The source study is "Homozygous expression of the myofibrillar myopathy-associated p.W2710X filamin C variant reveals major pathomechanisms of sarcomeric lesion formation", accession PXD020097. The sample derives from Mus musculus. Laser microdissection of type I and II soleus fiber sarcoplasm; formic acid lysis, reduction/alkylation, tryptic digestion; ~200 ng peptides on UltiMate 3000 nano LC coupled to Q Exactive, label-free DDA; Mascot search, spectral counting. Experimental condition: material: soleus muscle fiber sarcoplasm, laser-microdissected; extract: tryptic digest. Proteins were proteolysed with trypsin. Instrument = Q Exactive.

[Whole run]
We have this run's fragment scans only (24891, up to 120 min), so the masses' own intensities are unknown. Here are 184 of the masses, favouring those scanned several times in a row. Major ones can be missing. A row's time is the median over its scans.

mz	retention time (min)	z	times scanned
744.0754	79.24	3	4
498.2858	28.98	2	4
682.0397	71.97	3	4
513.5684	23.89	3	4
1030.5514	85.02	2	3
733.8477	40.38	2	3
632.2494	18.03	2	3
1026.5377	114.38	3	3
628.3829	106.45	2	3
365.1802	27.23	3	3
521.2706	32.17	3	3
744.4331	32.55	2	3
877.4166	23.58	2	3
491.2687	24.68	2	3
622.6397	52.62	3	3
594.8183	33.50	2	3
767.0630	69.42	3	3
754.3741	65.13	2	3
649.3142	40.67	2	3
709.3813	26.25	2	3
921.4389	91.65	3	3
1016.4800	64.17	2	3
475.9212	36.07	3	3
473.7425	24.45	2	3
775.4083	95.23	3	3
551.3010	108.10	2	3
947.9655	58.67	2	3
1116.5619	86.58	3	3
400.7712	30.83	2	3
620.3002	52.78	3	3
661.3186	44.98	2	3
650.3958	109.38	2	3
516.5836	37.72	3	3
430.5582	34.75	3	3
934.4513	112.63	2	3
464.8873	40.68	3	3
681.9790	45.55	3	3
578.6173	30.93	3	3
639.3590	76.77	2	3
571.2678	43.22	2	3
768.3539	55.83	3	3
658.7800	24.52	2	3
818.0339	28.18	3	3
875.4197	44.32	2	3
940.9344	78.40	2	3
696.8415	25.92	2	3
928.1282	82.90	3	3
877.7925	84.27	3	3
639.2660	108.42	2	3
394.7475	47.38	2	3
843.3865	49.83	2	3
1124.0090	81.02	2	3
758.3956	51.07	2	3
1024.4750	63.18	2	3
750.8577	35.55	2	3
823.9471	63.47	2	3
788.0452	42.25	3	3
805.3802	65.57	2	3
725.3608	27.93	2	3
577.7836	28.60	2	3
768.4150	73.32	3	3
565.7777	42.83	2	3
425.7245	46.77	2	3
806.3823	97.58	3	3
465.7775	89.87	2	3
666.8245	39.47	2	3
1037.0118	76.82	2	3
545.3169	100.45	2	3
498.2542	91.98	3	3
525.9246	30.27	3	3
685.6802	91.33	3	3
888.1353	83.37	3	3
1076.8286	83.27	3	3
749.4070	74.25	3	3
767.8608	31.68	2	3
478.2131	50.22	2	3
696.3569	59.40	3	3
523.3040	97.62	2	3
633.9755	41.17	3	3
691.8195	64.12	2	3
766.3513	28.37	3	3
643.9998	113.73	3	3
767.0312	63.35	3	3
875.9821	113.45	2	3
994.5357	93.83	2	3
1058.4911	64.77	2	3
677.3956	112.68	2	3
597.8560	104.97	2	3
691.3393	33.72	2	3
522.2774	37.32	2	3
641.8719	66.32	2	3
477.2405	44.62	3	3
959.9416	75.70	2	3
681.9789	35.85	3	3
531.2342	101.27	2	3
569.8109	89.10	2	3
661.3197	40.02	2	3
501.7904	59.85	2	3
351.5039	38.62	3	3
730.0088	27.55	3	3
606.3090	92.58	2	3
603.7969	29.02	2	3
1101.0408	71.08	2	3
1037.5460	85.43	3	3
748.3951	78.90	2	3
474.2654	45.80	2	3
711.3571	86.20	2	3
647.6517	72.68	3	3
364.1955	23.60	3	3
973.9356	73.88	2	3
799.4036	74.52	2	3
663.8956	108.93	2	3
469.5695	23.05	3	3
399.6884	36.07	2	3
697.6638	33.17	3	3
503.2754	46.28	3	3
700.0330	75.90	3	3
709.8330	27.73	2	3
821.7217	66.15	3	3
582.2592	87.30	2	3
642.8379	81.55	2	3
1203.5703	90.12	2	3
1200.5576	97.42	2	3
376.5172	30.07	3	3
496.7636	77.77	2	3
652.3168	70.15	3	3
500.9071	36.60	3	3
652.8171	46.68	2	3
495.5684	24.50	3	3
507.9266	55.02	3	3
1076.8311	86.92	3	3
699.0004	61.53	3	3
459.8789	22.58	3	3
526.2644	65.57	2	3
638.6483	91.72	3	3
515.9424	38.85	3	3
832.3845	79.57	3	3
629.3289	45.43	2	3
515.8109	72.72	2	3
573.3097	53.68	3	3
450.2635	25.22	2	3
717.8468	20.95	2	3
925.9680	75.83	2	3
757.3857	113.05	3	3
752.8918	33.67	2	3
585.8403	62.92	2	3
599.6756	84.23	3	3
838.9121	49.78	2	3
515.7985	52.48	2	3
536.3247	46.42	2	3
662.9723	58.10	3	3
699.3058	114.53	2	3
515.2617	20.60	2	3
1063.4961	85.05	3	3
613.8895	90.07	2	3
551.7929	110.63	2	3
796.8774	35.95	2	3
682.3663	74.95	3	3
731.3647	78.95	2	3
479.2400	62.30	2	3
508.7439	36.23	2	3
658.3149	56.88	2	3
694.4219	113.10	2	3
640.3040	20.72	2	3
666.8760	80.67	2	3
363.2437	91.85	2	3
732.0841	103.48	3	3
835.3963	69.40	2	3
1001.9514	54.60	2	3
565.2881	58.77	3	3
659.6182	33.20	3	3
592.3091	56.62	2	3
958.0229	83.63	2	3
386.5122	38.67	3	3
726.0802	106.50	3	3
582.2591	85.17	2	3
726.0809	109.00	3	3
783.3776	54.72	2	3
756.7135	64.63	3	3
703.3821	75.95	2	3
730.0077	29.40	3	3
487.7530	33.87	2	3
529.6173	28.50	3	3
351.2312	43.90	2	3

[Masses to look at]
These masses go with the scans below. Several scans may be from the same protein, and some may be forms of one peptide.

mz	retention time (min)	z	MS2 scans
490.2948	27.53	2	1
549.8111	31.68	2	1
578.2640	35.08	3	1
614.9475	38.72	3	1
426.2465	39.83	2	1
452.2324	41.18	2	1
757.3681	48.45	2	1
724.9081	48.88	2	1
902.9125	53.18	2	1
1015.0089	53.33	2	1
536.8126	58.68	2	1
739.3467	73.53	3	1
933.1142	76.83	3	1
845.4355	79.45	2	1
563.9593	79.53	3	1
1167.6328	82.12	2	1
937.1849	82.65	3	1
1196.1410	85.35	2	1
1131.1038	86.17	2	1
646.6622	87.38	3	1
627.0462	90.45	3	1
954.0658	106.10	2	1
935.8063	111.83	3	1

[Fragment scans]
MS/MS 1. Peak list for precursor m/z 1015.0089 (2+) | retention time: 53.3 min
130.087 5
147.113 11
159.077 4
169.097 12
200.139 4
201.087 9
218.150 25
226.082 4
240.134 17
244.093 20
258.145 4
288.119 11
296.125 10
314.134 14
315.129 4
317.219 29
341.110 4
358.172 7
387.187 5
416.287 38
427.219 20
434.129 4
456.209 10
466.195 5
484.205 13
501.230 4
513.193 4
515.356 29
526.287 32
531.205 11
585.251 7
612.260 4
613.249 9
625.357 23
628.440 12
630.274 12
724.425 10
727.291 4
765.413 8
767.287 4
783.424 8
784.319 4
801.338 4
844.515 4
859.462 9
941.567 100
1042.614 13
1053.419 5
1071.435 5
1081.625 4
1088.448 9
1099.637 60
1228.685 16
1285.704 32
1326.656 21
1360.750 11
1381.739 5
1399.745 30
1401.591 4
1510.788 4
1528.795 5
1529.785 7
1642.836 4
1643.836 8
Proposed sequence: VSAENENGEGTPSEIVVVAK
Probability: 99%
Source protein: Titin (Ttn, A2ASS6)
Peak identities: y1-NH3 = 130.087 | y1 = 147.113 | int SA = 159.077 | b2-H2O = 169.097 | y2-H2O = 200.139 | int AE = 201.087 | y2 = 218.150 | int EN-H2O = 226.082 | b3-H2O = 240.134 | int EN = 244.093 | b3 = 258.145 | int SAE = 288.119 | int PSE-H2O = 296.125 | int PSE = 314.134 | int AEN = 315.129 | y3 = 317.219 | b4 = 387.187 | y4 = 416.287 | int PSEI = 427.219 | b5-NH3 = 484.205 | b5 = 501.230 | y5 = 515.356 | int PSEIV = 526.287 | b6-H2O = 612.260 | b6-NH3 = 613.249 | int PSEIVV = 625.357 | y6 = 628.440 | b6 = 630.274 | b7-NH3 = 727.291 | b8-NH3 = 784.319 | b8 = 801.338 | y8 = 844.515 | y9 = 941.567 | y10 = 1042.614 | y11-H2O = 1081.625 | b11 = 1088.448 | y11 = 1099.637 | y12 = 1228.685 | y13 = 1285.704 | y14-H2O = 1381.739 | y14 = 1399.745 | y15-H2O = 1510.788 | y15 = 1528.795 | y16 = 1642.836 | y16 M+1 = 1643.836

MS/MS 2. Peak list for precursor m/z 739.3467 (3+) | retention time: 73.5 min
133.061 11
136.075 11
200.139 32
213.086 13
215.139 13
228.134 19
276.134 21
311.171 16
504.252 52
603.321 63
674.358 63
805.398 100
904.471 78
Proposed sequence: NLTEGEEYTFQVMAVNSAGR
Probability: 90%
Source protein: Titin (Ttn, A2ASS6)
Peak identities: Imm-Y = 136.075 | a2 = 200.139 | int LT = 215.139 | b2 = 228.134 | int FQ = 276.134 | b3-H2O = 311.171 | y5 = 504.252 | y6 = 603.321 | y7 = 674.358 | y8 = 805.398 | y9 = 904.471

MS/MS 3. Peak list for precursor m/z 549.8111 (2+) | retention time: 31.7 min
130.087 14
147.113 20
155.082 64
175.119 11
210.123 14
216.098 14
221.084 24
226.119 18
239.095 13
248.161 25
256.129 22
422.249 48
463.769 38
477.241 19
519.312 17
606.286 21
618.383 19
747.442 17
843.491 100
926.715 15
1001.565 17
Proposed sequence: PGTPQVTAVTK
Probability: 99%
Source protein: Titin (Ttn, A2ASS6)
Peak identities: y1-NH3 = 130.087 | y1 = 147.113 | b2 = 155.082 | int PQ = 226.119 | y2 = 248.161 | b3 = 256.129 | y8 2+ = 422.249 | y9-H2O 2+ = 463.769 | y5 = 519.312 | y6 = 618.383 | y8 = 843.491 | y10 = 1001.565

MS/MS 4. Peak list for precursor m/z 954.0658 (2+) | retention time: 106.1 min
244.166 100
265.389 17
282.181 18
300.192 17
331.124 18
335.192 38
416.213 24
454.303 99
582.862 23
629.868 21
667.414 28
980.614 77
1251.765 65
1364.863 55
Proposed sequence: AGDSIVLSAISILGK[Formyl]PLPK
Probability: 40%
Source protein: Titin (Ttn, A2ASS6), if the peptide is right
Peak identities: y2 = 244.166 | int SIV-H2O = 282.181 | int SIV = 300.192 | b4 = 331.124 | y4 = 454.303 | y6 = 667.414 | y9 = 980.614 | y12 = 1251.765 | y13 = 1364.863

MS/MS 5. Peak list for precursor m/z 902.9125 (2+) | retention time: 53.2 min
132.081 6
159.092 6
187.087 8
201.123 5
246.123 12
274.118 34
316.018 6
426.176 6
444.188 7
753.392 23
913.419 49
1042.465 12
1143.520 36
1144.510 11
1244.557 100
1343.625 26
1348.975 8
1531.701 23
Proposed sequence: SWSTVTTEC[Carbamidomethyl]SK[Formyl]TSFR
Probability: 85%
Source protein: Titin (Ttn, A2ASS6)
Peak identities: Imm-W = 159.092 | int TV = 201.123 | a2 = 246.123 | b2 = 274.118 | b4-H2O = 444.188 | y6 = 753.392 | y7 = 913.419 | y8 = 1042.465 | y9 = 1143.520 | y10 = 1244.557 | y11 = 1343.625 | y13 = 1531.701

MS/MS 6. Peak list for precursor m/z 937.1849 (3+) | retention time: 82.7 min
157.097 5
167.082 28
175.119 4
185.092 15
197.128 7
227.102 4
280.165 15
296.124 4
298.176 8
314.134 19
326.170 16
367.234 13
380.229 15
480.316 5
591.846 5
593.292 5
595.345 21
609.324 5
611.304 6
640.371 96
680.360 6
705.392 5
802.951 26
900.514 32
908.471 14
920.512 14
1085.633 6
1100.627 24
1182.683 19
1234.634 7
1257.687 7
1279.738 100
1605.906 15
Proposed sequence: PSLPSEPVVALDPIDPPGKPEVISVTR
Probability: 90%
Source protein: Titin (Ttn, A2ASS6)
Peak identities: a2 = 157.097 | b2-H2O = 167.082 | y1 = 175.119 | b2 = 185.092 | int PV = 197.128 | int EP = 227.102 | b3-H2O = 280.165 | int PSE-H2O = 296.124 | b3 = 298.176 | int PSE = 314.134 | int EPV = 326.170 | int PVVA = 367.234 | int PPGK = 380.229 | int PVVAL = 480.316 | y11 2+ = 591.846 | b6-H2O = 593.292 | int PVVALD = 595.345 | int PSEPVV = 609.324 | b6 = 611.304 | y12 2+ = 640.371 | y15 2+ = 802.951 | y8 = 900.514 | y10 = 1085.633 | y11 = 1182.683 | y12 = 1279.738

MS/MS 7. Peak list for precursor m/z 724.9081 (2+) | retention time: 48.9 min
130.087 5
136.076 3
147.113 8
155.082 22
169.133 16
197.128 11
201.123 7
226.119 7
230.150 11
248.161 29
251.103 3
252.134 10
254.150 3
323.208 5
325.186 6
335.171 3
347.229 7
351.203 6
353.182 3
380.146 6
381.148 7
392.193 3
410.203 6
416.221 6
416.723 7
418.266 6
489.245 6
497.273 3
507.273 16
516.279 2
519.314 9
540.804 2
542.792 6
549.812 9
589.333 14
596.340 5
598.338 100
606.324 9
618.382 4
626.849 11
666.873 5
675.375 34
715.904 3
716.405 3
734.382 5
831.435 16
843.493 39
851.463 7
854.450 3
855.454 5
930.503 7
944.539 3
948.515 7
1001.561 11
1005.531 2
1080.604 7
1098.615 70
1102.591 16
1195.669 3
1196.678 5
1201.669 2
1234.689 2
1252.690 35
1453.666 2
Relative to scan 3, this peptide measures about 350.19 Da heavier. Shared peaks include scan 3's y1, y2, y5, y6, y8 and y10. Shifted by that mass: scan 3's b3 to 606.324 (b7 here).
Proposed sequence: VPGPPGTPQVTAVTK
Probability: 99%
Source protein: Titin (Ttn, A2ASS6)
Peak identities: y1-NH3 = 130.087 | y1 = 147.113 | int PG = 155.082 | a2 = 169.133 | b2 = 197.128 | int VT = 201.123 | int PQ = 226.119 | y2-H2O = 230.150 | y2 = 248.161 | int PGP = 252.134 | b3 = 254.150 | a4 = 323.208 | int PQV = 325.186 | y3 = 347.229 | b4 = 351.203 | int PPGT = 353.182 | y4 = 418.266 | int PQVTA = 497.273 | y5 = 519.314 | y11-H2O 2+ = 540.804 | y11 2+ = 549.812 | y12-H2O 2+ = 589.333 | int PQVTAV = 596.340 | y12 2+ = 598.338 | b7 = 606.324 | y6 = 618.382 | y13 2+ = 626.849 | y14 2+ = 675.375 | p-H2O 2+ = 715.904 | p-H2O 2+ M+1 = 716.405 | b9 = 831.435 | y8 = 843.493 | b10 = 930.503 | y9 = 944.539 | y10 = 1001.561 | y11-H2O = 1080.604 | y11 = 1098.615 | b12 = 1102.591 | y12 = 1195.669 | y13-H2O = 1234.689 | y13 = 1252.690

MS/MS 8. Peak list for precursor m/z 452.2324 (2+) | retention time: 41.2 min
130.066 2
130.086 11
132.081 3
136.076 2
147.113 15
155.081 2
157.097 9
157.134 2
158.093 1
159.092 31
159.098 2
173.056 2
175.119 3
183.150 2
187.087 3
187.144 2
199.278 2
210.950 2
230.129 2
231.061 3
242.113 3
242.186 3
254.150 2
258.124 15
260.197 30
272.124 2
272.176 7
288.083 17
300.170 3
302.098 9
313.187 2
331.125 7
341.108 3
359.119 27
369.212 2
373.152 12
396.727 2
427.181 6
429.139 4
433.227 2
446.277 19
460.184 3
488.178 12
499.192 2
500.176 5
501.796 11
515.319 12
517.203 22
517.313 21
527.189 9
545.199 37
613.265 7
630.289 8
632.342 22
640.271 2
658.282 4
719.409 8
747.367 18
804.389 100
Proposed sequence: VGDDAWIK
Probability: 99%
Source protein: Titin (Ttn, A2ASS6)
Peak identities: y1-NH3 = 130.086 | y1 = 147.113 | b2 = 157.097 | Imm-W = 159.092 | int GD = 173.056 | int AW-CO = 230.129 | int DD = 231.061 | y2-H2O = 242.186 | int AW = 258.124 | y2 = 260.197 | b3 = 272.124 | int WI-CO = 272.176 | int GDD = 288.083 | int WI = 300.170 | int DDA = 302.098 | int GDDA = 359.119 | int DAW = 373.152 | y3 = 446.277 | int DDAW = 488.178 | y4 = 517.313 | y5 = 632.342 | y6 = 747.367 | y7 = 804.389

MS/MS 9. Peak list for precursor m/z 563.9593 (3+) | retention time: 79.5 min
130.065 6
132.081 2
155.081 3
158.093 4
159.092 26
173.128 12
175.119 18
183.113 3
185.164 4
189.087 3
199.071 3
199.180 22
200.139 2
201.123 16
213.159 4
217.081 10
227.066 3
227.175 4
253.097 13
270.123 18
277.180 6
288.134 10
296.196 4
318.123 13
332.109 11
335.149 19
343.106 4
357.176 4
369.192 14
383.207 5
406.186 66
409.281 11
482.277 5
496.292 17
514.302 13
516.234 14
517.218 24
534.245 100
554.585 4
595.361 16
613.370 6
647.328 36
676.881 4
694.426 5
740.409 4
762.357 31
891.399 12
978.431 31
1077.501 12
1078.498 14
Proposed sequence: LLWTVVSEDIQAC[Carbamidomethyl]R
Probability: 99%
Source protein: Titin (Ttn, A2ASS6)
Peak identities: y1-NH3 = 158.093 | Imm-W = 159.092 | int TV-CO = 173.128 | y1 = 175.119 | int TV-H2O = 183.113 | int SE-CO = 189.087 | int SE-H2O = 199.071 | a2 = 199.180 | int TV = 201.123 | int SE = 217.081 | b2 = 227.175 | int WT-H2O = 270.123 | int WT = 288.134 | y2-NH3 = 318.123 | int SED = 332.109 | y2 = 335.149 | int DIQ = 357.176 | y3 = 406.186 | b4-H2O = 496.292 | b4 = 514.302 | y4-H2O = 516.234 | y4-NH3 = 517.218 | y4 = 534.245 | b5-H2O = 595.361 | b5 = 613.370 | y5 = 647.328 | b6-H2O = 694.426 | y6 = 762.357 | y7 = 891.399 | y8 = 978.431 | y9 = 1077.501 | y9 M+1 = 1078.498

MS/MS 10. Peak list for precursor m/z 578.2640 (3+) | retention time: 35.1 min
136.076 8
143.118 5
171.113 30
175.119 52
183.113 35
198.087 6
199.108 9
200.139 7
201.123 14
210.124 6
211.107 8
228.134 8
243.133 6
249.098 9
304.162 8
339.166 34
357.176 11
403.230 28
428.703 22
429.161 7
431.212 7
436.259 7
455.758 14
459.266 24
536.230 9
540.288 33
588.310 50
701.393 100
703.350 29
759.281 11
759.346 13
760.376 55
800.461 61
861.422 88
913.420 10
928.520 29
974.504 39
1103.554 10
Proposed sequence: PTDDGGSEITGYHVER
Probability: 99%
Source protein: Titin (Ttn, A2ASS6)
Peak identities: Imm-Y = 136.076 | a2 = 171.113 | y1 = 175.119 | b2 = 199.108 | int EI = 243.133 | y2 = 304.162 | y3 = 403.230 | b4 = 429.161 | y7 2+ = 431.212 | y4 = 540.288 | y5 = 703.350 | b8 = 759.281 | y6 = 760.376 | y7 = 861.422 | y8 = 974.504 | y9 = 1103.554

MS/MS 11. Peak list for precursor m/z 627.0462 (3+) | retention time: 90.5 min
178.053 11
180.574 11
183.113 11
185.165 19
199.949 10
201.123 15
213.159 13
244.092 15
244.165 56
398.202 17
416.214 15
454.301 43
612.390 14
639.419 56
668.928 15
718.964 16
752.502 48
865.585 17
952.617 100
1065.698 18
Proposed sequence: AGDSIVLSAISILGKPLPK
Probability: 99%
Source protein: Titin (Ttn, A2ASS6)
Peak identities: int SI-H2O = 183.113 | int IV-CO = 185.165 | int SI = 201.123 | int IV = 213.159 | b3 = 244.092 | y2 = 244.165 | y4 = 454.301 | y12 2+ = 612.390 | y6 = 639.419 | y13 2+ = 668.928 | y7 = 752.502 | y8 = 865.585 | y9 = 952.617 | y10 = 1065.698

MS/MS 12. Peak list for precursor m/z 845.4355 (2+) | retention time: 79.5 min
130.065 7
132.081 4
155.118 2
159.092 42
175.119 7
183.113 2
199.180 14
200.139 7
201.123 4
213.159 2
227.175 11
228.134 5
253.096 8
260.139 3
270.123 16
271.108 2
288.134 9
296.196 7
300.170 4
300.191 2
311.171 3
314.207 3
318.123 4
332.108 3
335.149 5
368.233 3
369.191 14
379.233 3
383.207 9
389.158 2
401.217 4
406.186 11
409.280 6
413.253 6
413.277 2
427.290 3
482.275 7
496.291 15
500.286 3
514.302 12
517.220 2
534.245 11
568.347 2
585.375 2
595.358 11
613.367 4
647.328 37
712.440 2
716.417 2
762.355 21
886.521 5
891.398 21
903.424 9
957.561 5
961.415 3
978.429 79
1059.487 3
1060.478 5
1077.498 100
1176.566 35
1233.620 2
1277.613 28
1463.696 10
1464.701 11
Same neutral mass as scan 9, at another charge and at about the same time. Recurring here: scan 9's y2, y3, y4, y5, y6, y7, y8 and y9.
Proposed sequence: LLWTVVSEDIQAC[Carbamidomethyl]R
Probability: 99%
Source protein: Titin (Ttn, A2ASS6)
Peak identities: Imm-W = 159.092 | y1 = 175.119 | int TV-H2O = 183.113 | a2 = 199.180 | int TV = 201.123 | b2 = 227.175 | int WT-CO = 260.139 | int WT-H2O = 270.123 | int WT = 288.134 | int LW = 300.170 | int TVV = 300.191 | y2-NH3 = 318.123 | int SED = 332.108 | y2 = 335.149 | int LWT-H2O = 383.207 | y3-NH3 = 389.158 | int LWT = 401.217 | y3 = 406.186 | b3 = 413.253 | b4-H2O = 496.291 | int LWTV = 500.286 | b4 = 514.302 | y4-NH3 = 517.220 | y4 = 534.245 | a5 = 585.375 | b5-H2O = 595.358 | b5 = 613.367 | y5 = 647.328 | b6 = 712.440 | y6 = 762.355 | y7 = 891.398 | y8 = 978.429 | y9-H2O = 1059.487 | y9-NH3 = 1060.478 | y9 = 1077.498 | y10 = 1176.566 | y11 = 1277.613 | y12 = 1463.696 | y12 M+1 = 1464.701

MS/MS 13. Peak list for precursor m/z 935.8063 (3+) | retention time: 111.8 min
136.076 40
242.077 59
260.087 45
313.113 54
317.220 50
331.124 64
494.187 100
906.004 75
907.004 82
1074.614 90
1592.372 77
Proposed sequence: [Carbamidomethyl]-DSAYVTWDPPIIDGGSPIINYVVEK
Probability: 40%
Source protein: Titin (Ttn, A2ASS6), if the peptide is right
Peak identities: Imm-Y = 136.076 | b2-H2O = 242.077 | b2 = 260.087 | b3-H2O = 313.113 | b3 = 331.124 | b4 = 494.187 | y17 2+ = 906.004 | y9 = 1074.614

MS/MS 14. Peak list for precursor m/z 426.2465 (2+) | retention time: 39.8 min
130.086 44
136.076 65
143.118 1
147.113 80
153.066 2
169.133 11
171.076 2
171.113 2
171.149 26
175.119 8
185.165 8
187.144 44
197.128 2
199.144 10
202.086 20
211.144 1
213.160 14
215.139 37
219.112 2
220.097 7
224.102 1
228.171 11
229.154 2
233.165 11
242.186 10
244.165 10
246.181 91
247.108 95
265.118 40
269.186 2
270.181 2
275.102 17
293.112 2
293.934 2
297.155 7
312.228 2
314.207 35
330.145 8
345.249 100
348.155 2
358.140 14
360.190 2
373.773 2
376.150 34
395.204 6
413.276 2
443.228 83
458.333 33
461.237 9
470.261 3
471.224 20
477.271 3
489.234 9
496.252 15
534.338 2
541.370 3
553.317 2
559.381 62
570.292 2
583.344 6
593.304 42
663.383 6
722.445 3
Proposed sequence: EYTIVVK
Probability: 70%
Alternatives: EYTLVVK, probability 30%
Source protein: Titin (Ttn, A2ASS6) (or a close relative)
Peak identities (best match): y1-NH3 = 130.086 | Imm-Y = 136.076 | y1 = 147.113 | int VV-CO = 171.149 | int IV-CO = 185.165 | int TI-CO = 187.144 | int TI-H2O = 197.128 | int VV = 199.144 | int IV = 213.160 | int TI = 215.139 | y2-H2O = 228.171 | y2-NH3 = 229.154 | y2 = 246.181 | a2 = 265.118 | b2-H2O = 275.102 | b2 = 293.112 | int IVV = 312.228 | int TIV = 314.207 | y3 = 345.249 | b3-H2O = 376.150 | int TIVV = 413.276 | y4 = 458.333 | int YTIV = 477.271 | b4-H2O = 489.234 | y5-H2O = 541.370 | y5 = 559.381 | y6 = 722.445

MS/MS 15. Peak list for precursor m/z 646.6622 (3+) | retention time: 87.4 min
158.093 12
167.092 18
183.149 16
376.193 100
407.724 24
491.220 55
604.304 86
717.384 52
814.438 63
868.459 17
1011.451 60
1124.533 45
Proposed sequence: DSVTLH[Carbamidomethyl]WDLPLIDGGSR
Probability: 30%
Alternatives: DSVTLHWD[Carbamidomethyl]LPLIDGGSR, probability 5%
Source protein: Titin (Ttn, A2ASS6), if the peptide is right
Peak identities (best match): y1-NH3 = 158.093 | y4 = 376.193 | y8 2+ = 407.724 | y5 = 491.220 | y6 = 604.304 | y7 = 717.384 | y8 = 814.438 | y15 2+ = 868.459 | b8 = 1011.451 | b9 = 1124.533

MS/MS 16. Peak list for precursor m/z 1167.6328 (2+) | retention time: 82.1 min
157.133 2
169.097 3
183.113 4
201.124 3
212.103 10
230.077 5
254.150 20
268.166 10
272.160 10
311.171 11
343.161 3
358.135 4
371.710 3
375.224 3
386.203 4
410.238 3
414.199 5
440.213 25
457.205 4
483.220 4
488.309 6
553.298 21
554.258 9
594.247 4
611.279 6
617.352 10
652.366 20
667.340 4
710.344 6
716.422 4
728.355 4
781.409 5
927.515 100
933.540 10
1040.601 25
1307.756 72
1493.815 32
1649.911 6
Proposed sequence: ISAINDAGVGEPAVIPNVEIVEK
Probability: 99%
Source protein: Titin (Ttn, A2ASS6)
Peak identities: int PA = 169.097 | b2-H2O = 183.113 | b2 = 201.124 | int PN = 212.103 | int ND = 230.077 | b3-H2O = 254.150 | int PAV = 268.166 | b3 = 272.160 | int PNV = 311.171 | int IND = 343.161 | int NDAG = 358.135 | y3 = 375.224 | int SAIN = 386.203 | int AIND = 414.199 | int PNVE = 440.213 | y4 = 488.309 | int PNVEI = 553.298 | y5 = 617.352 | int PNVEIV = 652.366 | b7-H2O = 667.340 | y6 = 716.422 | y8 = 927.515 | y9 = 1040.601 | y12 = 1307.756 | y14 = 1493.815 | y16 = 1649.911

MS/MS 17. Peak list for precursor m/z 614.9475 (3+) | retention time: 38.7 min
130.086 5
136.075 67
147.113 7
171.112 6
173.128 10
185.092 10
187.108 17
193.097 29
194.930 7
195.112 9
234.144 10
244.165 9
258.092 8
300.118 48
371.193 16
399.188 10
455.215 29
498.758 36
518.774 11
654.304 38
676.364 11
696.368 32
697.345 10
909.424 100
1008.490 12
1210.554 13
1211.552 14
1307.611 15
Proposed sequence: IGYSDPSDVPDK[Formyl]HC[Carbamidomethyl]PK
Probability: 90%
Source protein: Titin (Ttn, A2ASS6)
Peak identities: y1-NH3 = 130.086 | Imm-Y = 136.075 | y1 = 147.113 | b2 = 171.112 | int PS = 185.092 | y2 = 244.165 | int C[Carbamidomethyl]P = 258.092 | int SDP = 300.118 | int PSDV = 399.188 | y7 2+ = 455.215 | y11 2+ = 654.304 | y5 = 697.345 | y7 = 909.424 | y8 = 1008.490 | y10 = 1210.554 | y10 M+1 = 1211.552 | y11 = 1307.611

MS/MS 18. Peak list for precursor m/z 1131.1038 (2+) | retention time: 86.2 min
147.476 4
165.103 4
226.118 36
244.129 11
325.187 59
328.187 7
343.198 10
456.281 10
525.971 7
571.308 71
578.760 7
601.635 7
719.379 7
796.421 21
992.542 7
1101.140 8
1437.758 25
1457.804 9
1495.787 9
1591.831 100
Proposed sequence: [Carbamidomethyl]-VSVLDVPGPPGPIEISNVSAEK
Probability: 40%
Source protein: Titin (Ttn, A2ASS6), if the peptide is right
Peak identities: b2-H2O = 226.118 | b2 = 244.129 | b3-H2O = 325.187 | int VLD = 328.187 | b3 = 343.198 | b4 = 456.281 | b5 = 571.308 | y14 2+ = 719.379 | y16 2+ = 796.421 | y14 = 1437.758 | y16 = 1591.831

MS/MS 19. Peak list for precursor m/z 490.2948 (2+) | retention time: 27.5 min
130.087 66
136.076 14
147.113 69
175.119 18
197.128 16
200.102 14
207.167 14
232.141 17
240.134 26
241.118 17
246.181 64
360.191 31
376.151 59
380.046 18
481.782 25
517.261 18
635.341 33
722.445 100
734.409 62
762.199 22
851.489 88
Proposed sequence: KEYTIVVK
Probability: 99%
Source protein: Titin (Ttn, A2ASS6)
Peak identities: y1-NH3 = 130.087 | Imm-Y = 136.076 | y1 = 147.113 | b2-H2O = 240.134 | b2-NH3 = 241.118 | y2 = 246.181 | p-NH3 2+ = 481.782 | b5 = 635.341 | y6 = 722.445 | b6 = 734.409 | y7 = 851.489

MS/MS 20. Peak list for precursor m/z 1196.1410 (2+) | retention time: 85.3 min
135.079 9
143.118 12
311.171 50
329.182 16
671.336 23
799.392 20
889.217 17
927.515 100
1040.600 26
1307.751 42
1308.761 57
Proposed sequence: [Carbamidomethyl]-ISAINDAGVGEPAVIPNVEIVEK
Probability: 40%
Source protein: Titin (Ttn, A2ASS6), if the peptide is right
Peak identities: a1 = 143.118 | b3-H2O = 311.171 | b3 = 329.182 | b6 = 671.336 | b8 = 799.392 | y8 = 927.515 | y9 = 1040.600 | y12 = 1307.751 | y12 M+1 = 1308.761

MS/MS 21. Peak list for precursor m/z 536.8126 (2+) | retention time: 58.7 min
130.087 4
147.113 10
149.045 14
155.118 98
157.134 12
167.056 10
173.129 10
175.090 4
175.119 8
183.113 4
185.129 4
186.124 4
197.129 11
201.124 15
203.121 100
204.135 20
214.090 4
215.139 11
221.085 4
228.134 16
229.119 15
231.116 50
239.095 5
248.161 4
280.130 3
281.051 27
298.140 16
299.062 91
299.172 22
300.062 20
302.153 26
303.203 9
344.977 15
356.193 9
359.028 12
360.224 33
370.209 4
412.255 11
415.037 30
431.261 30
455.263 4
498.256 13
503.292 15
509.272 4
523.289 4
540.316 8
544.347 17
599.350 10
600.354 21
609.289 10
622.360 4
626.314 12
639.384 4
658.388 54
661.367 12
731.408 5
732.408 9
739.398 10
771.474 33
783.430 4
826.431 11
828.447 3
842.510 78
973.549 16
Proposed sequence: VMAINLAGVGK
Probability: 99%
Source protein: Titin (Ttn, A2ASS6)
Peak identities: y1-NH3 = 130.087 | y1 = 147.113 | int AI-CO = 157.134 | int AI = 185.129 | y2-H2O = 186.124 | a2 = 203.121 | y2 = 204.135 | int IN = 228.134 | b2 = 231.116 | int AIN = 299.172 | b3 = 302.153 | y3 = 303.203 | int NLAG = 356.193 | y4 = 360.224 | int AINL = 412.255 | y5 = 431.261 | y6 = 544.347 | y7 = 658.388 | y8 = 771.474 | y9 = 842.510 | y10 = 973.549

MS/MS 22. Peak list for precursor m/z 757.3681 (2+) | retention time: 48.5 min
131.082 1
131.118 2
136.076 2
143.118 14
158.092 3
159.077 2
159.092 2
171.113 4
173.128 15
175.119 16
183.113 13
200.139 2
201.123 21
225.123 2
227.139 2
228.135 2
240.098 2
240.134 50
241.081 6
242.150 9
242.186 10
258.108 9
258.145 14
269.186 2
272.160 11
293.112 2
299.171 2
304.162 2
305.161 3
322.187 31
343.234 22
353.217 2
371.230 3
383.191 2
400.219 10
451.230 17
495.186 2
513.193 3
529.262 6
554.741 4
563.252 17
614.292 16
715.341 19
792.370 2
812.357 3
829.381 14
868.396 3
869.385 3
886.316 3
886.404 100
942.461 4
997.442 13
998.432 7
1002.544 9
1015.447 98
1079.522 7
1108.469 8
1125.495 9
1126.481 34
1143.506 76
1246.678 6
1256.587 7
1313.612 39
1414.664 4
Proposed sequence: VTGLQEGNTYEFR
Probability: 99%
Source protein: Titin (Ttn, A2ASS6)
Peak identities: int TG-CO = 131.082 | Imm-Y = 136.076 | int GL-CO = 143.118 | y1-NH3 = 158.092 | int TG = 159.077 | int GL = 171.113 | a2 = 173.128 | y1 = 175.119 | b2-H2O = 183.113 | b2 = 201.123 | int QE-H2O = 240.098 | b3-H2O = 240.134 | int LQ = 242.150 | int QE = 258.108 | b3 = 258.145 | int TGL = 272.160 | int YE = 293.112 | int GLQ = 299.171 | y2-NH3 = 305.161 | y2 = 322.187 | a4 = 343.234 | b4-H2O = 353.217 | b4 = 371.230 | int TGLQ = 400.219 | y3 = 451.230 | y9-H2O 2+ = 563.252 | y4 = 614.292 | y5 = 715.341 | y6-NH3 = 812.357 | y6 = 829.381 | y7-H2O = 868.396 | y7-NH3 = 869.385 | y7 = 886.404 | y8-H2O = 997.442 | y8 = 1015.447 | y9-H2O = 1125.495 | y9-NH3 = 1126.481 | y9 = 1143.506 | y10 = 1256.587 | y11 = 1313.612 | y12 = 1414.664

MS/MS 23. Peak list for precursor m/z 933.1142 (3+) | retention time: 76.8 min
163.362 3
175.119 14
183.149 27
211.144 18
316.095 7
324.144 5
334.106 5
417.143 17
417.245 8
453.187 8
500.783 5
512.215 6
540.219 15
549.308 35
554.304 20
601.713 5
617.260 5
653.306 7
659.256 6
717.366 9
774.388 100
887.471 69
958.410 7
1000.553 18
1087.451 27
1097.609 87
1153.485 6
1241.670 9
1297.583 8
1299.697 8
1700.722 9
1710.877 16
Proposed sequence: DSMTISWHEPLSDGGSPILGYHIER
Probability: 99%
Source protein: Titin (Ttn, A2ASS6)
Peak identities: y1 = 175.119 | int PL-CO = 183.149 | int PL = 211.144 | b3-H2O = 316.095 | int WH = 324.144 | b3 = 334.106 | b4-H2O = 417.143 | y3 = 417.245 | int WHE = 453.187 | y8 2+ = 500.783 | int SWHE = 540.219 | y9 2+ = 549.308 | y4 = 554.304 | b6-H2O = 617.260 | y5 = 717.366 | y6 = 774.388 | y7 = 887.471 | b8 = 958.410 | y8 = 1000.553 | b9 = 1087.451 | y9 = 1097.609 | y11 = 1241.670 | b11 = 1297.583 | b16 = 1700.722 | y16 = 1710.877

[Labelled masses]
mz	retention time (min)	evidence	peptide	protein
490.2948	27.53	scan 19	KEYTIVVK	Ttn
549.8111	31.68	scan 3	PGTPQVTAVTK	Ttn
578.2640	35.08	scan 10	PTDDGGSEITGYHVER	Ttn
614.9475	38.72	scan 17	IGYSDPSDVPDK[Formyl]HC[Carbamidomethyl]PK	Ttn
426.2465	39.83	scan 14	EYTIVVK (I or L uncertain)	Ttn (or a close relative)
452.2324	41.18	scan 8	VGDDAWIK	Ttn
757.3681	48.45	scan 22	VTGLQEGNTYEFR	Ttn
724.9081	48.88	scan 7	VPGPPGTPQVTAVTK	Ttn
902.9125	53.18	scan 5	SWSTVTTEC[Carbamidomethyl]SK[Formyl]TSFR	Ttn
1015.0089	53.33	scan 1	VSAENENGEGTPSEIVVVAK	Ttn
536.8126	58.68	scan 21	VMAINLAGVGK	Ttn
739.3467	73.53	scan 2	NLTEGEEYTFQVMAVNSAGR	Ttn
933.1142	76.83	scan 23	DSMTISWHEPLSDGGSPILGYHIER	Ttn
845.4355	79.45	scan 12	LLWTVVSEDIQAC[Carbamidomethyl]R	Ttn
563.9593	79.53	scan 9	LLWTVVSEDIQAC[Carbamidomethyl]R	Ttn
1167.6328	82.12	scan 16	ISAINDAGVGEPAVIPNVEIVEK	Ttn
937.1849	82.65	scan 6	PSLPSEPVVALDPIDPPGKPEVISVTR	Ttn
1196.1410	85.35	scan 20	[Carbamidomethyl]-ISAINDAGVGEPAVIPNVEIVEK (only a guess)	Ttn, if the peptide is right
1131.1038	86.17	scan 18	[Carbamidomethyl]-VSVLDVPGPPGPIEISNVSAEK (only a guess)	Ttn, if the peptide is right
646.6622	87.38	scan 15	DSVTLH[Carbamidomethyl]WDLPLIDGGSR (only a guess)	Ttn, if the peptide is right
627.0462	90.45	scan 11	AGDSIVLSAISILGKPLPK	Ttn
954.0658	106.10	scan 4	AGDSIVLSAISILGK[Formyl]PLPK (only a guess)	Ttn, if the peptide is right
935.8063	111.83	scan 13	[Carbamidomethyl]-DSAYVTWDPPIIDGGSPIINYVVEK (only a guess)	Ttn, if the peptide is right

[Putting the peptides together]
- Scans 1, 2, 3, 5, 6, 7, 8, 9, 10, 11, 12, 14, 16, 17, 19, 21, 22 and 23: 17 peptides of Titin (Ttn, A2ASS6). These scans cover residues 21459-21474, 21564-21571, 21621-21635, 21744-21763, 22039-22076, 22181-22199, 22306-22319, 22384-22399, 22422-22434, 22503-22510, 22537-22559, 22815-22834 and 23047-23086 of its 35213 residues. 1 of the peptides could also come from a close relative. Scans 4, 13, 15, 18 and 20 may belong here too.